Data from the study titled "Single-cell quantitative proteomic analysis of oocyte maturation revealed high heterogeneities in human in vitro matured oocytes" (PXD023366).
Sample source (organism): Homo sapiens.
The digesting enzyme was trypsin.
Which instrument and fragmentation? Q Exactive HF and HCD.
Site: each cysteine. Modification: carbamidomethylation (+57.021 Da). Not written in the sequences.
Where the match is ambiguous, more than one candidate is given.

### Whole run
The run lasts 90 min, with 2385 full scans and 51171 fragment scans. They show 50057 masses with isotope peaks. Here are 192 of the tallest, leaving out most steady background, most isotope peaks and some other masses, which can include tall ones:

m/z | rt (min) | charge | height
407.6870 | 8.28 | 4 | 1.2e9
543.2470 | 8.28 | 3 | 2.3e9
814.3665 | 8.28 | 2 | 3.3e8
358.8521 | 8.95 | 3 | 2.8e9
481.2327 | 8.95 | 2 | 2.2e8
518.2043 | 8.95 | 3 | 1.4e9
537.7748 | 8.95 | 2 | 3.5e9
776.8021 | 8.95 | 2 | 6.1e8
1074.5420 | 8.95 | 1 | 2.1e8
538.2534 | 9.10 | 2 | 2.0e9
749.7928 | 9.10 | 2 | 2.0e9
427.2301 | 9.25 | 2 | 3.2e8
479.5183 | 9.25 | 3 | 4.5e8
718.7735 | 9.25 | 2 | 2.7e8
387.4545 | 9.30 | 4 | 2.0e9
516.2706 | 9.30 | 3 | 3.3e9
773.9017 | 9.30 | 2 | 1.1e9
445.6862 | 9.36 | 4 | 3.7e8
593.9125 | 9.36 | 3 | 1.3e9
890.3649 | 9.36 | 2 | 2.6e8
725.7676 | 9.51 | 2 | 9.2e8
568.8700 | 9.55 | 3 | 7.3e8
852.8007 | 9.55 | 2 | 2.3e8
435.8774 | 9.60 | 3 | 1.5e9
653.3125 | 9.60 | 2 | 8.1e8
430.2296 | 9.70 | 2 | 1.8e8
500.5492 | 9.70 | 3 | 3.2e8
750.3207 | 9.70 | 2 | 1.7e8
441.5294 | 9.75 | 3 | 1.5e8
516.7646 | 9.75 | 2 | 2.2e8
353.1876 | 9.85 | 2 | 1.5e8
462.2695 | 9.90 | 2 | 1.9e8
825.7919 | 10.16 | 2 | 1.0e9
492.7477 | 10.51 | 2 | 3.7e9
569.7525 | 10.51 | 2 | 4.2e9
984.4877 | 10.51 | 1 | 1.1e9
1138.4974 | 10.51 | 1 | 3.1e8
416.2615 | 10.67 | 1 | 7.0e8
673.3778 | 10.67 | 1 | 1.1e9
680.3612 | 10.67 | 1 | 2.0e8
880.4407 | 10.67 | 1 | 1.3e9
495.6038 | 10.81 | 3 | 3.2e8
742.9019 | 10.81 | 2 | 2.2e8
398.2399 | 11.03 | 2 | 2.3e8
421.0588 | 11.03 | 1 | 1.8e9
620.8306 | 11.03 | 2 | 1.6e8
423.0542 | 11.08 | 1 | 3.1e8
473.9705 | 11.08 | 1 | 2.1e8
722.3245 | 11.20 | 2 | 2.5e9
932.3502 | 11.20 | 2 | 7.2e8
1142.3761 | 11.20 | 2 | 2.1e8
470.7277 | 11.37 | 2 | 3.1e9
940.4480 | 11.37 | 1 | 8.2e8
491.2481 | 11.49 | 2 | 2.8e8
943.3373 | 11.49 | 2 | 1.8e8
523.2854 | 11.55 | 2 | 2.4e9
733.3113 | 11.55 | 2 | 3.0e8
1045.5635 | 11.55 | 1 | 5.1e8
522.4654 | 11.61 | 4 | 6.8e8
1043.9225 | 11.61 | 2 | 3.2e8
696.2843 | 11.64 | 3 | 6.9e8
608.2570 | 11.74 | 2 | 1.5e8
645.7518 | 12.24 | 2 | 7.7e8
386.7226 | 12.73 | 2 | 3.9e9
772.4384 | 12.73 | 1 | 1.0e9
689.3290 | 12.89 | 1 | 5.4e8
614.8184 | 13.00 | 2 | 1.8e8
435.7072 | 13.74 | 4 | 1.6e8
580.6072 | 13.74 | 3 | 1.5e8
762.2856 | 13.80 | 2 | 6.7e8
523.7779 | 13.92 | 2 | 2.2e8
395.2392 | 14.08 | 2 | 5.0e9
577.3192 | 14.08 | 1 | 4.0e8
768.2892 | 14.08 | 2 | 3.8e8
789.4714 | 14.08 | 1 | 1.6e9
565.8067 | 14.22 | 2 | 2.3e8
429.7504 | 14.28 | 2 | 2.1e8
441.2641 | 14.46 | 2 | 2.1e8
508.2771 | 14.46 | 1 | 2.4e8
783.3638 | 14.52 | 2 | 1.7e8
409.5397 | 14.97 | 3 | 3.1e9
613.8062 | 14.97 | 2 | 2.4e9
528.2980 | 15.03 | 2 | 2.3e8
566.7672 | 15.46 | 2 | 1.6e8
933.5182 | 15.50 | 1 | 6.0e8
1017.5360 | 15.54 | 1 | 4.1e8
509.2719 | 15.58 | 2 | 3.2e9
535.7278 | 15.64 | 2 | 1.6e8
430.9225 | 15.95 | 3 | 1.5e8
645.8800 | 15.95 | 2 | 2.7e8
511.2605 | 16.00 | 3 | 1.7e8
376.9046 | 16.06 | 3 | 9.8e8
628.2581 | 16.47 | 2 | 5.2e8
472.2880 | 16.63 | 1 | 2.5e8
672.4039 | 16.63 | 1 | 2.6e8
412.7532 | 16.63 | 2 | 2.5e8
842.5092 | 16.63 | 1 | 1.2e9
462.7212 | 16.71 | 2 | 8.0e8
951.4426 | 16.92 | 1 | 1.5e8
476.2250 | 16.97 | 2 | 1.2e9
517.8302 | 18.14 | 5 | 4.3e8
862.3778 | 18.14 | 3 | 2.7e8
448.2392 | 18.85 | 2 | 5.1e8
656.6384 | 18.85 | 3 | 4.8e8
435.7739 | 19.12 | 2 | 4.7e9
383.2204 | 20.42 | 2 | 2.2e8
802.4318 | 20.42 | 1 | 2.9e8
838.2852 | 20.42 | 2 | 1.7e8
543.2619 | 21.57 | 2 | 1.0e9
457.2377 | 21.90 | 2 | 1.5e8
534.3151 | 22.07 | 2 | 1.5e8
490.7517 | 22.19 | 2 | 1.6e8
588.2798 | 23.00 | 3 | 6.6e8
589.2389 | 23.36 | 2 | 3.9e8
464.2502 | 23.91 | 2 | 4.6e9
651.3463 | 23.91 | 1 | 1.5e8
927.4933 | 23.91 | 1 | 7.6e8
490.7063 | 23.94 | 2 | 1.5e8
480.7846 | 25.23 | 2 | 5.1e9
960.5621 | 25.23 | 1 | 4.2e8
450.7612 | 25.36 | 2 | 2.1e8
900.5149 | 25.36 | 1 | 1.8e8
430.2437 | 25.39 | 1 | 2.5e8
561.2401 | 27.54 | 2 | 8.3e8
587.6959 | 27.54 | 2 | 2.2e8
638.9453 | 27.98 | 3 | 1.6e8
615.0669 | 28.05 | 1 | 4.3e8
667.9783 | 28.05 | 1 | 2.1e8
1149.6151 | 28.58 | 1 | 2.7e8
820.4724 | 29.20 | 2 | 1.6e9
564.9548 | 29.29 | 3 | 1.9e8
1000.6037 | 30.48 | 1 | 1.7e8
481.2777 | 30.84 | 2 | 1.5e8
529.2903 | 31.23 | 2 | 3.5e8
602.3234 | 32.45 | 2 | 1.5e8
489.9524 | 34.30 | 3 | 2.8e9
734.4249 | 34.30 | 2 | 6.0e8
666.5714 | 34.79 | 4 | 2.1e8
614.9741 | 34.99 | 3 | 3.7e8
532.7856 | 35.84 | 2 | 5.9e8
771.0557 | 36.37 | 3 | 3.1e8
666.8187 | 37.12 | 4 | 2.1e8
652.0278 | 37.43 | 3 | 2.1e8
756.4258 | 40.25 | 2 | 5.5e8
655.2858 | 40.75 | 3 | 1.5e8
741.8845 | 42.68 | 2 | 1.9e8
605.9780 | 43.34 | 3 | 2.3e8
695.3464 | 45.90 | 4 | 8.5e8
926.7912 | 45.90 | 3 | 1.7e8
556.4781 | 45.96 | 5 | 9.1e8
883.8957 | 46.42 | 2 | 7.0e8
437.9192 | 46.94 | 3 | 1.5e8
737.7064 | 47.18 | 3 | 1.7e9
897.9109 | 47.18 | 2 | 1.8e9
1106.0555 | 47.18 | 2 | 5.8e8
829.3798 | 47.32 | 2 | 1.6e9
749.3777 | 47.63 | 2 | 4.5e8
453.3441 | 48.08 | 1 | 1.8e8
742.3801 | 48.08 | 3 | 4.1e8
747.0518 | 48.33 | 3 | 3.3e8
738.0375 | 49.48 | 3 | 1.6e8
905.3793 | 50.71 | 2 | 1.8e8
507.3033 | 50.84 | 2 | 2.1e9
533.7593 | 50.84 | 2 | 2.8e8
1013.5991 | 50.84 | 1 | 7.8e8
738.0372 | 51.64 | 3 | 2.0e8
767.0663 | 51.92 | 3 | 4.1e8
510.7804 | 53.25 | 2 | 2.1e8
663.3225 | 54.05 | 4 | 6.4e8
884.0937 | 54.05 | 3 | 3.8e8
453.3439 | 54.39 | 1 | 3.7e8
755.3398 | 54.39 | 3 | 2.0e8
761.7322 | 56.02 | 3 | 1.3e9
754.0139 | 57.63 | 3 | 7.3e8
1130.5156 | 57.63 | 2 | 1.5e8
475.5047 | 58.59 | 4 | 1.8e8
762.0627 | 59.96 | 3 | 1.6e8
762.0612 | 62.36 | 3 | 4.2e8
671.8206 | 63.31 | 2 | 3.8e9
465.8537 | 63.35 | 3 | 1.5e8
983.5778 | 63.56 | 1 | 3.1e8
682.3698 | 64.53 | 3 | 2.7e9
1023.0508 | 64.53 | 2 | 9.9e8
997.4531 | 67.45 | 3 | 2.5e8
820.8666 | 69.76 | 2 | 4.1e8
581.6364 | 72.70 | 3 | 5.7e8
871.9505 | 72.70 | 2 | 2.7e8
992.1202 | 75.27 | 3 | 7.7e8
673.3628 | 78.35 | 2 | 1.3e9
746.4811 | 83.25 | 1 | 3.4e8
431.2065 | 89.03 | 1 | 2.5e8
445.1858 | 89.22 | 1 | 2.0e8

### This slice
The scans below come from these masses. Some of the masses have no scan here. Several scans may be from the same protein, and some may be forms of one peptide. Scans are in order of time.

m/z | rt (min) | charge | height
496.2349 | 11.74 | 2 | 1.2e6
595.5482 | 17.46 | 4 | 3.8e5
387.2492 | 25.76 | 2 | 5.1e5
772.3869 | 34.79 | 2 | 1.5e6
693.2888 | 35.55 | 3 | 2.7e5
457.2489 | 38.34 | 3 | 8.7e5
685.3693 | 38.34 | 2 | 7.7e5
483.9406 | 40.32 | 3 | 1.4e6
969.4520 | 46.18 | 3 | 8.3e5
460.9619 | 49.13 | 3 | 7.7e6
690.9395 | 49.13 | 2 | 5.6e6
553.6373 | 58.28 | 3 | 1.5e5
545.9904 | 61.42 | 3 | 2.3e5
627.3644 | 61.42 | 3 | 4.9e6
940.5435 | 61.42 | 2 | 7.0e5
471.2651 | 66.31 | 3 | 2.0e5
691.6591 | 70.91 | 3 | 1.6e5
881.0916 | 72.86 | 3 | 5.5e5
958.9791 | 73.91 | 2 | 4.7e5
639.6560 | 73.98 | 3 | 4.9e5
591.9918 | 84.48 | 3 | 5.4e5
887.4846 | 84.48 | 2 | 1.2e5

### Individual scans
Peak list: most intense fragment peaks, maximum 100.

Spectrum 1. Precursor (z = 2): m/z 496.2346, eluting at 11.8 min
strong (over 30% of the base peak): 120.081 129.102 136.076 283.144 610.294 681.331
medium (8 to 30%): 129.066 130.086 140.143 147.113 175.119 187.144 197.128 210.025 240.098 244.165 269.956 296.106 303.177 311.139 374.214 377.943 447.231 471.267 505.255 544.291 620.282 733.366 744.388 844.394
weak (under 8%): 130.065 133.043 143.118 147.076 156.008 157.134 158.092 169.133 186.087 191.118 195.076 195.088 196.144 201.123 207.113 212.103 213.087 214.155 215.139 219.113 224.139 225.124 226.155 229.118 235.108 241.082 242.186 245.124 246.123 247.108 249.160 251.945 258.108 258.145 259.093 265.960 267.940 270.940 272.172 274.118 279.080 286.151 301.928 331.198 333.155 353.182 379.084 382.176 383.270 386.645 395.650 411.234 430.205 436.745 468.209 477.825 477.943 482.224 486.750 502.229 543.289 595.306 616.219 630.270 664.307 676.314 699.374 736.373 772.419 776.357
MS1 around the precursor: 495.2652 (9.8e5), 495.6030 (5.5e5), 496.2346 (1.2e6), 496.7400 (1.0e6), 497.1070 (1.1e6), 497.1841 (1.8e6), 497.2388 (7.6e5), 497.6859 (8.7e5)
Match: FYAYGQSR
Confidence in the match: 99%
From: Protein FAM13A (FAM13A, O94988)
Matched peaks:
ion	m/z
immonium F	120.081
immonium Y	136.076
y_1-NH3	158.092
y_1	175.119
GQ internal	186.087
YA-CO internal	207.113
YA internal	235.108
y_2-NH3	245.124
a_2	283.144
b_2	311.139
b_3	382.176
y_4-NH3	430.205
y_4	447.231
y_5	610.294
y_6-NH3	664.307
y_6	681.331
y_7	844.394

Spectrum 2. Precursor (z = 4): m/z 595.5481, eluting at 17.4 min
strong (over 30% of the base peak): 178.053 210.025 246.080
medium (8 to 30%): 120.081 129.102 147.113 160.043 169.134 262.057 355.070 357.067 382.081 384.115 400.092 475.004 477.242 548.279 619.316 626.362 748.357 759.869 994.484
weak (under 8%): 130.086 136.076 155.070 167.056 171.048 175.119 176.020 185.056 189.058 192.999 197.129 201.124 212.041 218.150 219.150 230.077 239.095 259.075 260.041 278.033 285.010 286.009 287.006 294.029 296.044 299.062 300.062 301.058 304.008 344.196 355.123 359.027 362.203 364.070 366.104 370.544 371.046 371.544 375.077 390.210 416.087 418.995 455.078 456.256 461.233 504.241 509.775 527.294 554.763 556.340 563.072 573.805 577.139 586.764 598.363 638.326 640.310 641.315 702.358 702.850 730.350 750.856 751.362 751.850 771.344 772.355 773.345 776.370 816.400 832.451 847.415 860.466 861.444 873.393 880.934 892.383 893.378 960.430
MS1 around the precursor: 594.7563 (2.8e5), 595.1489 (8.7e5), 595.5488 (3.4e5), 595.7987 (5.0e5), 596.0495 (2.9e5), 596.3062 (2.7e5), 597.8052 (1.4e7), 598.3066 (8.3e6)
Match: RAIDAVPHGTQEQDIEAASSQR
Confidence in the match: 99%
From: Protein PAT1 homolog 2 (PATL2, C9JE40)
Matched peaks:
ion	m/z
y_1	175.119
y_3	390.210
b_4	456.256
y_4	477.242
b_10++	509.775
b_5	527.294
y_5	548.279
b_11++	573.805
y_6	619.316
b_6	626.362
b_12++	638.326
b_13++	702.358
y_7-H2O	730.350
y_7	748.357
b_14-H2O++	750.856
b_14-NH3++	751.362
b_14++	759.869
b_8	860.466
y_8	861.444
b_16++	880.934

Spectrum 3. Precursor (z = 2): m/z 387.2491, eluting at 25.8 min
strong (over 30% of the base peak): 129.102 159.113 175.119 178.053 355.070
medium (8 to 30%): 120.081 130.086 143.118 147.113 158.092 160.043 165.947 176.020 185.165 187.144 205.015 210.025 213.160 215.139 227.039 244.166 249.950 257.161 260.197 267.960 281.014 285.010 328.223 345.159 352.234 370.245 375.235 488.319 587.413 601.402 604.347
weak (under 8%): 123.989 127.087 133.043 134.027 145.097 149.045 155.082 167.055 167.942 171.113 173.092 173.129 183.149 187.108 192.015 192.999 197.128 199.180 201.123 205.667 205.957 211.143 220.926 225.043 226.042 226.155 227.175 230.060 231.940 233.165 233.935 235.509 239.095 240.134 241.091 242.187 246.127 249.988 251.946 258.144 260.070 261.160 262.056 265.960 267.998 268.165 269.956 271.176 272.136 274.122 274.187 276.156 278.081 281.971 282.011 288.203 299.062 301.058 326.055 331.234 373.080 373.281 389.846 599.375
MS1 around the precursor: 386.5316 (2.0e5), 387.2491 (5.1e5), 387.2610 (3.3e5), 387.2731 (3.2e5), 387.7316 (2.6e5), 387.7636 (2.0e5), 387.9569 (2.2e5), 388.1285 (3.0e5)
Match: ATLLSLR
Confidence in the match: 99%
From: Focadhesin (FOCAD, Q5VW36)
Matched peaks:
ion	m/z
a_2	145.097
b_2-H2O	155.082
y_1-NH3	158.092
b_2	173.092
y_1	175.119
b_3-H2O	268.165
y_2-NH3	271.176
y_2	288.203
TLL internal	328.223
y_3	375.235
y_4	488.319
b_6	599.375
y_5	601.402

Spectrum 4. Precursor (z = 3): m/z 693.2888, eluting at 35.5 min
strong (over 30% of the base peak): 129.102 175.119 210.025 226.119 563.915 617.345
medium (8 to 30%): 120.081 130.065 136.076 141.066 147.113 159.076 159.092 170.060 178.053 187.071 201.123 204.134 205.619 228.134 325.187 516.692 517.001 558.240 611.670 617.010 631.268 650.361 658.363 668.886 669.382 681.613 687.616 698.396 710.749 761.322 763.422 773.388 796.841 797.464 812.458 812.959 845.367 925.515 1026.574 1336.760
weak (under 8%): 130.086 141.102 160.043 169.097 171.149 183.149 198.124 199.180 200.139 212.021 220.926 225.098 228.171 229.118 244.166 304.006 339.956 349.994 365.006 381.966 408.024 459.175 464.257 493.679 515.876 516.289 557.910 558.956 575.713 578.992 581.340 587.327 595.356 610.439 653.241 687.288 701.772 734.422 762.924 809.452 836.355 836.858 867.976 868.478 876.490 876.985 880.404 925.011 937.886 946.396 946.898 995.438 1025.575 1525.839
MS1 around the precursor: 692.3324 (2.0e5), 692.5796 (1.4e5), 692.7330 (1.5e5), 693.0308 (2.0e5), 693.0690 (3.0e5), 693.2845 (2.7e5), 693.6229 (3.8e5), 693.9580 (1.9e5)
Match: GESDPAYQQYQDAANNLR plus a calcium ion in place of two protons (+37.947 Da), site not determined
Confidence in the match: 40%
From: Protein disulfide-isomerase A4 (PDIA4, P13667), if the peptide is right
Matched peaks:
ion	m/z
immonium Y	136.076
a_2	159.076
y_1	175.119
b_2	187.071
y_4	516.289
y_5	587.327
y_16+++	631.268
y_6	658.363
precursor-H2O+++	687.288
precursor-NH3+++	687.616
y_12++	761.322
y_13++	796.841
y_14-H2O++	836.355
y_14-NH3++	836.858
y_14++	845.367
y_16-NH3++	937.886
y_16++	946.396
y_16++ M+1	946.898

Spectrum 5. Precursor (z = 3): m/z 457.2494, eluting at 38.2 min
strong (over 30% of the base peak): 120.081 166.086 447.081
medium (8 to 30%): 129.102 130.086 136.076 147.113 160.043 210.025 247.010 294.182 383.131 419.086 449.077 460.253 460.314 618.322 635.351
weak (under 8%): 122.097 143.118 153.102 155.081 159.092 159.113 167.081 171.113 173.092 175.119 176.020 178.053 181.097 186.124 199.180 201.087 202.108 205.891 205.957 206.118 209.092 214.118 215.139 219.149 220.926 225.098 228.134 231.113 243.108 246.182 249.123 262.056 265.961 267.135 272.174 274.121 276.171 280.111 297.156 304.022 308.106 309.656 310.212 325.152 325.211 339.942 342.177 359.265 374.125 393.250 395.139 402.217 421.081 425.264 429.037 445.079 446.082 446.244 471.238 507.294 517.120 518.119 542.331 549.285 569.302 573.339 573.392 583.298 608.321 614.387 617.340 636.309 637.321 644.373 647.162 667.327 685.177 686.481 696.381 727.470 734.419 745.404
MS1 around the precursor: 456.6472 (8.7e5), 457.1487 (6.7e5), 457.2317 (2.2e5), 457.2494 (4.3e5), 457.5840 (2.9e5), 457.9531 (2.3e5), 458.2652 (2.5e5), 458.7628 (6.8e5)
Match: KLCFSVQNVFK
Confidence in the match: 99%
From: NACHT, LRR and PYD domains-containing protein 4 (NLRP4, Q96MN2)
Matched peaks:
ion	m/z
immonium F	120.081
y_1-H2O	129.102
y_1-NH3	130.086
y_1	147.113
y_2-H2O	276.171
y_2	294.182
b_5-H2O++	309.656
VQN internal	342.177
y_3	393.250
CFS internal	395.139
b_3	402.217
y_4	507.294
b_4	549.285
y_5-NH3	618.322
y_5	635.351
y_6	734.419

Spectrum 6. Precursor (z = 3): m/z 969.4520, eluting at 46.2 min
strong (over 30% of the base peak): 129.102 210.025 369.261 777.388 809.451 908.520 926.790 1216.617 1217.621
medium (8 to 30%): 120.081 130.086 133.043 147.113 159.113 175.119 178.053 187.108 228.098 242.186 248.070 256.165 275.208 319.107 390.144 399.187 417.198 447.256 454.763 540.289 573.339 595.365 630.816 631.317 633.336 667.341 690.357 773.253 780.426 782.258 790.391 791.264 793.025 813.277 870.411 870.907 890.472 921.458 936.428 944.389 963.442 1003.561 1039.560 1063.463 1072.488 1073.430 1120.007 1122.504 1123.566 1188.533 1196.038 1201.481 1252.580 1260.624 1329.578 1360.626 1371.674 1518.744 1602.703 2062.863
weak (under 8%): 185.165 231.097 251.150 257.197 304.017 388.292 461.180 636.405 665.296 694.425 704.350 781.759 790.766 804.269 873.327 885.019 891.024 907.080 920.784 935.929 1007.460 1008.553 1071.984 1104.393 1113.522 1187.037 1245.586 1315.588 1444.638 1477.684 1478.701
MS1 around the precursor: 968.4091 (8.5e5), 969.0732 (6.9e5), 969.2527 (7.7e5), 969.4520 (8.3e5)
Match: SVTEIHLYFEEEVKQEECDHLDR via the M+1 peak
Confidence in the match: 99%
From: NACHT, LRR and PYD domains-containing protein 4 (NLRP4, Q96MN2)
Matched peaks:
ion	m/z
immonium F	120.081
immonium C(cam)	133.043
a_2	159.113
y_1	175.119
b_2	187.108
b_4-H2O	399.187
b_4	417.198
y_4	540.289
y_10++	665.296
b_6	667.341
b_7	780.426
y_21+++	907.080
y_7	944.389
precursor-NH3+++	963.442
y_16++	1063.463
y_8	1073.430
y_17++	1120.007
y_18++	1188.533
y_9	1201.481
y_10	1329.578
b_12	1477.684

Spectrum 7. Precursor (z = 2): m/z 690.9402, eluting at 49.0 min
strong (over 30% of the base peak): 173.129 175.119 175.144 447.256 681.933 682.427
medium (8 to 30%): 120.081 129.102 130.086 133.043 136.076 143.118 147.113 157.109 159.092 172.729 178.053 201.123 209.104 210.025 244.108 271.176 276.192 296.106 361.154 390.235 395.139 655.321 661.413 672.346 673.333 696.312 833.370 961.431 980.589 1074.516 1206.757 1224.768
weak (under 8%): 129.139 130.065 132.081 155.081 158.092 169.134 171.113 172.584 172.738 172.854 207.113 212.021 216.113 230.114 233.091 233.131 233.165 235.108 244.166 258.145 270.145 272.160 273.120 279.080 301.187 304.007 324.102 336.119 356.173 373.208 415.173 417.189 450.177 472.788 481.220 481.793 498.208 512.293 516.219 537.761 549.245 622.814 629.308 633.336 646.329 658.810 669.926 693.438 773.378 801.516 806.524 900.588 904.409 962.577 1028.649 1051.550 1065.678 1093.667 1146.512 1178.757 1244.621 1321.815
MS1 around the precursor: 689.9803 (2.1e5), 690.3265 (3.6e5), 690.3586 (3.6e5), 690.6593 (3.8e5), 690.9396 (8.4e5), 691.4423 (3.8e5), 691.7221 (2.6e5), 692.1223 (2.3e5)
Match: RPVQVLLSSLLR
Confidence in the match: 99%
From: NACHT, LRR and PYD domains-containing protein 4 (NLRP4, Q96MN2)
Matched peaks:
ion	m/z
y_1-H2O	157.109
y_1-NH3	158.092
y_1	175.119
y_2-NH3	271.176
b_9-H2O++	481.793
precursor-H2O++	681.933
precursor-NH3++	682.427
b_6	693.438
y_7	801.516
b_7	806.524
y_8	900.588
b_9-H2O	962.577
b_9	980.589
y_9	1028.649
a_10	1065.678
b_10	1093.667
a_11	1178.757
b_11	1206.757
y_11	1224.768

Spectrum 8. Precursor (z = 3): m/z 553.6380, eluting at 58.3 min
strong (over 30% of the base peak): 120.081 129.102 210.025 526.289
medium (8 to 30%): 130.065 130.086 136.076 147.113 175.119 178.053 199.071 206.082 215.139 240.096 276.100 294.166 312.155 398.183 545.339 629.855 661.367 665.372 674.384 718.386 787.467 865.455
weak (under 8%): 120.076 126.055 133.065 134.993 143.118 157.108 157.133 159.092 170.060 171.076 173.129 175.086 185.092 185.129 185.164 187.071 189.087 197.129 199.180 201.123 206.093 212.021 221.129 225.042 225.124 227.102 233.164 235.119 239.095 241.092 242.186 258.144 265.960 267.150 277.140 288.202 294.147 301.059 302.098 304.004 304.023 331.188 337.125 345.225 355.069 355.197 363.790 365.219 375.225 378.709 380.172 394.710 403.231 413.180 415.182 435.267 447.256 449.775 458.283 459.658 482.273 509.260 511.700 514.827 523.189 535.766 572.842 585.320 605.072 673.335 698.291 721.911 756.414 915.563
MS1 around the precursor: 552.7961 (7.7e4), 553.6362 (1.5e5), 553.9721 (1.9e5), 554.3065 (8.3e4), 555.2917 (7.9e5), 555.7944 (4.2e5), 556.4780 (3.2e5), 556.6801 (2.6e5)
Match: ESLADDLKIESLGLR
Confidence in the match: 99%
From: WD repeat, SAM and U-box domain-containing protein 1 (WDSUB1, Q8N9V3)
Matched peaks:
ion	m/z
y_1-H2O	157.108
y_1	175.119
a_2	189.087
b_2-H2O	199.071
y_2	288.202
b_3-H2O	312.155
y_3	345.225
y_8-NH3++	449.775
y_8++	458.283
y_9++	514.827
y_5	545.339
y_11++	629.855
y_12++	665.372
y_6	674.384
y_13++	721.911
y_7	787.467
y_8	915.563

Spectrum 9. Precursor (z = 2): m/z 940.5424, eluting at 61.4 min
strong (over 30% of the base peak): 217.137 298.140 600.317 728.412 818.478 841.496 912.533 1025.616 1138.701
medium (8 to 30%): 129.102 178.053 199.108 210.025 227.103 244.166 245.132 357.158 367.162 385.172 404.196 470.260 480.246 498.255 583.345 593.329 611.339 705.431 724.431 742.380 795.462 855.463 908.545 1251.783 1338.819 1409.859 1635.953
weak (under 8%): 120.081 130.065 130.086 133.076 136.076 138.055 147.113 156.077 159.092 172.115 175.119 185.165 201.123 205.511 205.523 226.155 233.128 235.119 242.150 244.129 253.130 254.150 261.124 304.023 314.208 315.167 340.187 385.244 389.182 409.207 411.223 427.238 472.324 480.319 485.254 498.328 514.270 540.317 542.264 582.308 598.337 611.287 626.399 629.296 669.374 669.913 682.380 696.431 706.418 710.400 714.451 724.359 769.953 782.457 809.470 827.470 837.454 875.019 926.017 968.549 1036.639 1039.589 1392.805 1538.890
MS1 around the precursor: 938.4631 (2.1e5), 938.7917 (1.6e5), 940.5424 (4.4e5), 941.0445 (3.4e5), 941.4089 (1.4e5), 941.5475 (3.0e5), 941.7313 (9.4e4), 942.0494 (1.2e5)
Match: MLPEASLLIAIKPVCPK
Confidence in the match: 99%
From: NACHT, LRR and PYD domains-containing protein 4 (NLRP4, Q96MN2)
Matched peaks:
ion	m/z
y_1-H2O	129.102
y_1-NH3	130.086
y_1	147.113
PE-CO internal	199.108
SL internal	201.123
a_2	217.137
y_2-H2O	226.155
PE internal	227.103
y_2	244.166
b_2	245.132
PEA internal	298.140
SLL internal	314.208
LPE internal	340.187
PVC internal	357.158
PEAS internal	385.172
ASLL internal	385.244
y_3	404.196
LPEA internal	411.223
y_4-H2O	485.254
PEASL internal	498.255
a_5	514.270
b_5	542.264
y_5	600.317
b_6-H2O	611.287
PEASLL internal	611.339
y_11++	626.399
b_6	629.296
y_12++	669.913
y_13-H2O++	696.431
y_13++	705.431
y_6	728.412
b_7	742.380
y_14++	769.953
y_15-H2O++	809.470
y_15++	818.478
a_8	827.470
b_8-H2O	837.454
y_7	841.496
b_8	855.463
y_16++	875.019
y_8	912.533
b_9	968.549
y_9	1025.616
b_10	1039.589
y_10	1138.701
y_11	1251.783
y_12	1338.819
y_13	1409.859
y_14	1538.890
y_15	1635.953

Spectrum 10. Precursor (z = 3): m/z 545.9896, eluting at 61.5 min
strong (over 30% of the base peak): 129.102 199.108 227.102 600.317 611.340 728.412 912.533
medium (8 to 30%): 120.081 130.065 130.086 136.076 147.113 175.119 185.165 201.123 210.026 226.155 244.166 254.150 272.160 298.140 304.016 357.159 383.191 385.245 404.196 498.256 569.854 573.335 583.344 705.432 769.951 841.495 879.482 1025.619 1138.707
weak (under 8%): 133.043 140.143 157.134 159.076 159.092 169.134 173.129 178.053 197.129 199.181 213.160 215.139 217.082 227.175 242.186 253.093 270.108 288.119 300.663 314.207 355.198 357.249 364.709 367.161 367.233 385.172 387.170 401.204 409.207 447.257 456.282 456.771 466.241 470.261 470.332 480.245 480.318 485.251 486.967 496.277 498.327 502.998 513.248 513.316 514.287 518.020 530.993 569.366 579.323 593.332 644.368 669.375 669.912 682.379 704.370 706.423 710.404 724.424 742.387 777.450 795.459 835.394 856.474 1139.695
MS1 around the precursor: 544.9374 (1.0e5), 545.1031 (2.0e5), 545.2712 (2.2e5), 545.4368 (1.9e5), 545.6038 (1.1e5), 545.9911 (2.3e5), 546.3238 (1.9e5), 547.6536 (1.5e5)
Compared with scan 9, the neutral mass is about 244.12 Da lighter. The two peak together, so the shorter may have broken off the longer in the ion source. The peaks in common include scan 9's y_6, y_7, y_8, y_9, y_10, y_12++, y_13++ and y_14++. Moved by the same mass: that scan's b_5 to 298.140 (b_3 here), b_6 to 385.172 (b_4 here), b_7 to 498.256 (b_5 here), b_8 to 611.340 (b_6 here), b_9 to 724.424 (b_7 here).
Match: PEASLLIAIKPVCPK
Confidence in the match: 99%
From: NACHT, LRR and PYD domains-containing protein 4 (NLRP4, Q96MN2)
Matched peaks:
ion	m/z
y_1-H2O	129.102
y_1-NH3	130.086
immonium C(cam)	133.043
y_1	147.113
AS internal	159.076
PV-CO internal	169.134
SL-CO internal	173.129
PV internal	197.129
a_2	199.108
LL-CO internal	199.181
SL internal	201.123
y_2-H2O	226.155
b_2	227.102
LL internal	227.175
IK internal	242.186
y_2	244.166
ASL-H2O internal	254.150
EAS-H2O internal	270.108
ASL internal	272.160
EAS internal	288.119
b_3	298.140
y_5++	300.663
SLL internal	314.207
PVC internal	357.159
y_6++	364.709
b_4-H2O	367.161
b_4	385.172
ASLL internal	385.245
y_3-NH3	387.170
EASL internal	401.204
y_3	404.196
y_8++	456.771
a_5	470.261
b_5-H2O	480.245
y_4-H2O	485.251
b_5	498.256
y_9++	513.316
y_10++	569.854
a_6	583.344
b_6-H2O	593.332
y_5	600.317
b_6	611.340
y_12++	669.912
y_13++	705.432
b_7	724.424
y_6	728.412
y_14++	769.951
b_8-H2O	777.450
b_8	795.459
y_7	841.495
y_8	912.533
y_9	1025.619
y_10	1138.707

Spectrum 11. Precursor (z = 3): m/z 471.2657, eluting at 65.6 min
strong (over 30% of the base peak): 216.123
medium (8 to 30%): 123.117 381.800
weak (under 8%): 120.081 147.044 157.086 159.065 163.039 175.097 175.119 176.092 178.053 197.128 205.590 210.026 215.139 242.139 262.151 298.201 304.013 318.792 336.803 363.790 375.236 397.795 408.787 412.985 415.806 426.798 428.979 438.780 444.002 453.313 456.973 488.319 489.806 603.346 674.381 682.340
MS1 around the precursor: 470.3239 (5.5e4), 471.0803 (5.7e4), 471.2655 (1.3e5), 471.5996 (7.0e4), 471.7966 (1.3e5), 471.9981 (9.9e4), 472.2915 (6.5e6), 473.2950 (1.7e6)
Match: ELPPTSLADLISR
Confidence in the match: 90%
From: NACHT, LRR and PYD domains-containing protein 4 (NLRP4, Q96MN2)
Matched peaks:
ion	m/z
y_1	175.119
a_2	215.139
y_2	262.151
y_3	375.236
y_4	488.319
y_5	603.346
y_6	674.381

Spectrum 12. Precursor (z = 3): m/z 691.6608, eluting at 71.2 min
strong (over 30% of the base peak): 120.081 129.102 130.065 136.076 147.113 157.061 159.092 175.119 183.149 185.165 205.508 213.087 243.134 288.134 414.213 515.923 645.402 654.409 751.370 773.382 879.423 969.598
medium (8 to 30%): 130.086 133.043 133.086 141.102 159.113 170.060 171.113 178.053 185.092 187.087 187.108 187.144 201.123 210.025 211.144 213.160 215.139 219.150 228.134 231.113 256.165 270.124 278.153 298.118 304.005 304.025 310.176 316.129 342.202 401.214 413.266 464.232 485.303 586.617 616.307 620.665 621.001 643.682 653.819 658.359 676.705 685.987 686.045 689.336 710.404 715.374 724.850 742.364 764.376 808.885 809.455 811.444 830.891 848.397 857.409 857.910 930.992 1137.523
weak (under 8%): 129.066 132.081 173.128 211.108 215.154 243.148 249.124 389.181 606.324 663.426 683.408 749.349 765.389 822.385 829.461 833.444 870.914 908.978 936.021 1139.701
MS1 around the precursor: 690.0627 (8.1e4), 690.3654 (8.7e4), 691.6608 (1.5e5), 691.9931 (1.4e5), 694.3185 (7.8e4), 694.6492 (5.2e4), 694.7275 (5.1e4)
Match: EWPDPAAPITEIVSQPER + a calcium ion in place of two protons (+37.947 Da) (site open)
Confidence in the match: 90%
From: NACHT, LRR and PYD domains-containing protein 4 (NLRP4, Q96MN2)
Matched peaks:
ion	m/z
immonium W	159.092
y_1	175.119
a_2	288.134
b_2-H2O	298.118
b_2	316.129
y_3	401.214
y_16+++	586.617
y_5	616.307
y_11++	653.819
precursor-NH3+++	685.987
y_12++	689.336
y_6	715.374
y_13++	724.850
y_14-H2O++	764.376
y_14++	773.382
y_15-NH3++	822.385
y_15++	830.891
y_16-NH3++	870.914
y_16++	879.423

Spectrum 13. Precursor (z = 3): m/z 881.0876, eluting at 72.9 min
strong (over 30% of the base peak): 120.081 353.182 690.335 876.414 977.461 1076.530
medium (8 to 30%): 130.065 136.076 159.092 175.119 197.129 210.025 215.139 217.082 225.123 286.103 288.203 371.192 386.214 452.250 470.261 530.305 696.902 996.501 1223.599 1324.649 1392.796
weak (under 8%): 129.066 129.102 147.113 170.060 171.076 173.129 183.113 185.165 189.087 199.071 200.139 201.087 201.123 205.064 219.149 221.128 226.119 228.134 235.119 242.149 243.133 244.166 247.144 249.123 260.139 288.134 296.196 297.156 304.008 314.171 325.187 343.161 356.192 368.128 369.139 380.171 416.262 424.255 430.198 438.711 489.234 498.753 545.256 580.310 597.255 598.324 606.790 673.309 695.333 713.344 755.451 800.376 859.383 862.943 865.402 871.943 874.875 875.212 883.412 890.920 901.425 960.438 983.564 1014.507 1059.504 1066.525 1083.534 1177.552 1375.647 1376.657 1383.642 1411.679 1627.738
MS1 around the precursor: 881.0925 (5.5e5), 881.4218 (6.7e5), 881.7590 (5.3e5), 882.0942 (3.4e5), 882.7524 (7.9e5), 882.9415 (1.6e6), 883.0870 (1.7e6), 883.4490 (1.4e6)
Match: ELQVQDSTLSESTFVTWCNQLR
Confidence in the match: 99%
From: NACHT, LRR and PYD domains-containing protein 4 (NLRP4, Q96MN2)
Matched peaks:
ion	m/z
immonium F	120.081
immonium W	159.092
ST-H2O internal	171.076
LS-CO internal	173.129
y_1	175.119
LS-H2O internal	183.113
ST internal	189.087
SE-H2O internal	199.071
QV-CO internal	200.139
LS internal	201.123
a_2	215.139
SE internal	217.082
FV-CO internal	219.149
TF-CO internal	221.128
b_2-H2O	225.123
QV internal	228.134
LQ internal	242.149
b_2	243.133
FV internal	247.144
TF internal	249.123
TW-CO internal	260.139
TW internal	288.134
y_2	288.203
VQD internal	343.161
b_3-H2O	353.182
QVQ internal	356.192
b_3	371.192
y_3	416.262
y_6-NH3++	430.198
y_6++	438.711
b_4-H2O	452.250
b_4	470.261
y_7++	489.234
y_4	530.305
b_5-H2O	580.310
b_5	598.324
y_5-NH3	673.309
y_5	690.335
b_6-H2O	695.333
b_6	713.344
b_7	800.376
y_6-NH3	859.383
y_6	876.414
b_8-H2O	883.412
b_8	901.425
y_7-NH3	960.438
y_7	977.461
b_9-H2O	996.501
b_9	1014.507
y_8-NH3	1059.504
y_8	1076.530
b_10-H2O	1083.534
y_9	1223.599
y_10	1324.649
y_11	1411.679
y_13	1627.738

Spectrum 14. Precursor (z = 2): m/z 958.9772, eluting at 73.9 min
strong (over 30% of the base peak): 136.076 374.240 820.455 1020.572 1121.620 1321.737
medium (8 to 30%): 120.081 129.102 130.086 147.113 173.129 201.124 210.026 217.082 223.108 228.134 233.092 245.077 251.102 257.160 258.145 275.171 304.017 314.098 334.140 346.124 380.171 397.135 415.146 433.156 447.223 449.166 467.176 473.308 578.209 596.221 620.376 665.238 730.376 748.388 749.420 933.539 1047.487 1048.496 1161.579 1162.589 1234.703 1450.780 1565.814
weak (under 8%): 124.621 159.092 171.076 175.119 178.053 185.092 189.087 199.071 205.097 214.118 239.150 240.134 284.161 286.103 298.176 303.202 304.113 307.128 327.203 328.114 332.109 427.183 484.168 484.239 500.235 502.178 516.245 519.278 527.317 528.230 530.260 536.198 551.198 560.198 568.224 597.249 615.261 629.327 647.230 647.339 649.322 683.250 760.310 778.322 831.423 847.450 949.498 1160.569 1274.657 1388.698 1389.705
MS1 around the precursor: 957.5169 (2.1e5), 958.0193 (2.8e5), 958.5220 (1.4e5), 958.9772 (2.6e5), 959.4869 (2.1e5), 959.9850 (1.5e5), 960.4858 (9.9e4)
Match: YSTDESITSLAEFVVQK
Confidence in the match: 99%
From: DnaJ homolog subfamily C member 13 (DNAJC13, O75165)
Matched peaks:
ion	m/z
immonium F	120.081
y_1-H2O	129.102
y_1-NH3	130.086
immonium Y	136.076
y_1	147.113
ST-H2O internal	171.076
SI-CO internal	173.129
ST internal	189.087
TD-H2O internal	199.071
SI internal	201.124
TD internal	217.082
a_2	223.108
VQ internal	228.134
b_2-H2O	233.092
DE internal	245.077
b_2	251.102
y_2-H2O	257.160
y_2-NH3	258.145
y_2	275.171
STD-H2O internal	286.103
STD internal	304.113
DES-H2O internal	314.098
VVQ internal	327.203
TDE-H2O internal	328.114
DES internal	332.109
b_3-H2O	334.140
TDE internal	346.124
y_3	374.240
STDE internal	433.156
AEFV internal	447.223
b_4-H2O	449.166
b_4	467.176
y_4	473.308
a_5	568.224
b_5-H2O	578.209
b_5	596.221
y_5	620.376
b_6-H2O	665.238
b_6	683.250
y_6	749.420
b_7-H2O	778.322
y_7	820.455
y_8	933.539
y_9	1020.572
y_10	1121.620
y_11	1234.703
y_12	1321.737
y_13	1450.780
y_14	1565.814

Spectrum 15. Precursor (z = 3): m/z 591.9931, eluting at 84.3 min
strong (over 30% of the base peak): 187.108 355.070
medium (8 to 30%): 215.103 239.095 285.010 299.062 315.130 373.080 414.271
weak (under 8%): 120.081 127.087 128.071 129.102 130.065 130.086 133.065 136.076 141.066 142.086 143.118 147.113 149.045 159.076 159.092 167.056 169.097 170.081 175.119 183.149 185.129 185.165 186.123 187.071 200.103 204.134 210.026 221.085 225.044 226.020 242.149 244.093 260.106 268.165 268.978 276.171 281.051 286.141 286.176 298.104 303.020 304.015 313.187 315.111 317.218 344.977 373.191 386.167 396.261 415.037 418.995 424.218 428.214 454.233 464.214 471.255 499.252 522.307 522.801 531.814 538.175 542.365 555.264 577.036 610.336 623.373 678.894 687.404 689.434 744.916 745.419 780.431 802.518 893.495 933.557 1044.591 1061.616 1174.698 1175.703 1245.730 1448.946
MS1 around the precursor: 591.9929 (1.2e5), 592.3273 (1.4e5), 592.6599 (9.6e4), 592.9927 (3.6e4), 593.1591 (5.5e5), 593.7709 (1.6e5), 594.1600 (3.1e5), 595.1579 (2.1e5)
Match: DVADQALQMLFKPLGK
Confidence in the match: 99%
From: Protein PAT1 homolog 2 (PATL2, C9JE40)
Matched peaks:
ion	m/z
immonium F	120.081
y_1-H2O	129.102
y_1-NH3	130.086
y_1	147.113
y_2-H2O	186.123
a_2	187.108
y_2	204.134
b_2	215.103
PLG internal	268.165
b_3	286.141
QAL internal	313.187
ADQ internal	315.130
y_3	317.218
LQM internal	373.191
ADQA internal	386.167
y_4-H2O	396.261
y_4	414.271
DQAL internal	428.214
y_9-NH3++	522.801
y_5	542.365
y_11++	623.373
y_12-NH3++	678.894
y_12++	687.404
y_6	689.434
y_13++	744.916
y_13++ M+1	745.419
y_14++	780.431
y_7	802.518
y_8	933.557
y_9-NH3	1044.591
y_9	1061.616
y_10	1174.698
y_10 M+1	1175.703
y_11	1245.730

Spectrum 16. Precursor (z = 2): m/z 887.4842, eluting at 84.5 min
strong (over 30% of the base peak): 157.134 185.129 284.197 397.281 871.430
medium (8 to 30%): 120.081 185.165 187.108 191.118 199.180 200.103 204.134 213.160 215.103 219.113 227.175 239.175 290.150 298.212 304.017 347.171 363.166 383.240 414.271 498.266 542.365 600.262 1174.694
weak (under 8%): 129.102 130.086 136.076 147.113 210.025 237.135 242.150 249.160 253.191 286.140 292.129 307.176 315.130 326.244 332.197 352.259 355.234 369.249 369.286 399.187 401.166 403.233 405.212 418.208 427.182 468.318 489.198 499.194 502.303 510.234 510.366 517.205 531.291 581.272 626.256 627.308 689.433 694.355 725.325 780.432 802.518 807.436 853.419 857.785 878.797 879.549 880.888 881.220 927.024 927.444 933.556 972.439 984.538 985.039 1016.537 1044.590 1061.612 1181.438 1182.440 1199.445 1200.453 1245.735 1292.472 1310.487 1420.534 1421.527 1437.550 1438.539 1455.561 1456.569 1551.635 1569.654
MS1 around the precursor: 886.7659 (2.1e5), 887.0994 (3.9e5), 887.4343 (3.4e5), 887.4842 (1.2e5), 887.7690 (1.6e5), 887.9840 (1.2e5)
Same neutral mass as scan 15, at another charge and at about the same time. Shared peaks include that scan's y_5, y_6, y_7, y_8, y_9, y_10, y_11 and y_14++.
Match: DVADQALQMLFKPLGK
Confidence in the match: 99%
From: Protein PAT1 homolog 2 (PATL2, C9JE40)
Matched peaks:
ion	m/z
immonium F	120.081
y_1-H2O	129.102
y_1-NH3	130.086
y_1	147.113
a_2	187.108
y_2	204.134
b_2	215.103
b_3	286.140
b_4	401.166
y_4	414.271
y_5	542.365
b_6	600.262
y_6	689.433
y_14++	780.432
y_7	802.518
y_8	933.556
b_9	972.439
y_9-NH3	1044.590
y_9	1061.612
y_10	1174.694
y_11	1245.735

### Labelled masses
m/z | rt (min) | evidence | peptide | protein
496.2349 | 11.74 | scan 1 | FYAYGQSR | FAM13A
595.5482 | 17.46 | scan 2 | RAIDAVPHGTQEQDIEAASSQR | PATL2
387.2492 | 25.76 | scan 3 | ATLLSLR | FOCAD
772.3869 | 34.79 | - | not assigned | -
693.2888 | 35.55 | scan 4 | GESDPAYQQYQDAANNLR with a calcium ion in place of two protons (+37.947 Da); the site is not settled (only a guess) | PDIA4, if the peptide is right
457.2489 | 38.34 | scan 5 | KLCFSVQNVFK | NLRP4
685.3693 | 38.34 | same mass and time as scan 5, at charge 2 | KLCFSVQNVFK | NLRP4
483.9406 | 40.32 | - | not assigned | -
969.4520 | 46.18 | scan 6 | SVTEIHLYFEEEVKQEECDHLDR via the M+1 peak | NLRP4
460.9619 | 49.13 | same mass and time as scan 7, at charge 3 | RPVQVLLSSLLR | NLRP4
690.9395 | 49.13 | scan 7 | RPVQVLLSSLLR | NLRP4
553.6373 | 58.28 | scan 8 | ESLADDLKIESLGLR | WDSUB1
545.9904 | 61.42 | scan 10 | PEASLLIAIKPVCPK | NLRP4
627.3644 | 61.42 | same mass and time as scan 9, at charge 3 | MLPEASLLIAIKPVCPK | NLRP4
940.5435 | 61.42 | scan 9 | MLPEASLLIAIKPVCPK | NLRP4
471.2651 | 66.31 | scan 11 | ELPPTSLADLISR | NLRP4
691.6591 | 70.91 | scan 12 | EWPDPAAPITEIVSQPER with a calcium ion in place of two protons (+37.947 Da) (unlocalised) | NLRP4
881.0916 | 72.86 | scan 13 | ELQVQDSTLSESTFVTWCNQLR | NLRP4
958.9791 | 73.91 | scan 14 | YSTDESITSLAEFVVQK | DNAJC13
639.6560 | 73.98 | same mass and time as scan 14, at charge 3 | YSTDESITSLAEFVVQK | DNAJC13
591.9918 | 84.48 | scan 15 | DVADQALQMLFKPLGK | PATL2
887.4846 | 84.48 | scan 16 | DVADQALQMLFKPLGK | PATL2

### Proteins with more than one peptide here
- Scans 2, 15 and 16: 2 peptides of Protein PAT1 homolog 2 (PATL2, C9JE40). These scans cover residues 280-301 and 404-419 of its 543 residues.
- Scans 5, 6, 7, 9, 10, 11, 12 and 13: 8 peptides of NACHT, LRR and PYD domains-containing protein 4 (NLRP4, Q96MN2). These scans cover residues 115-137, 195-225, 255-266, 269-285, 601-611 and 642-663 of its 994 residues.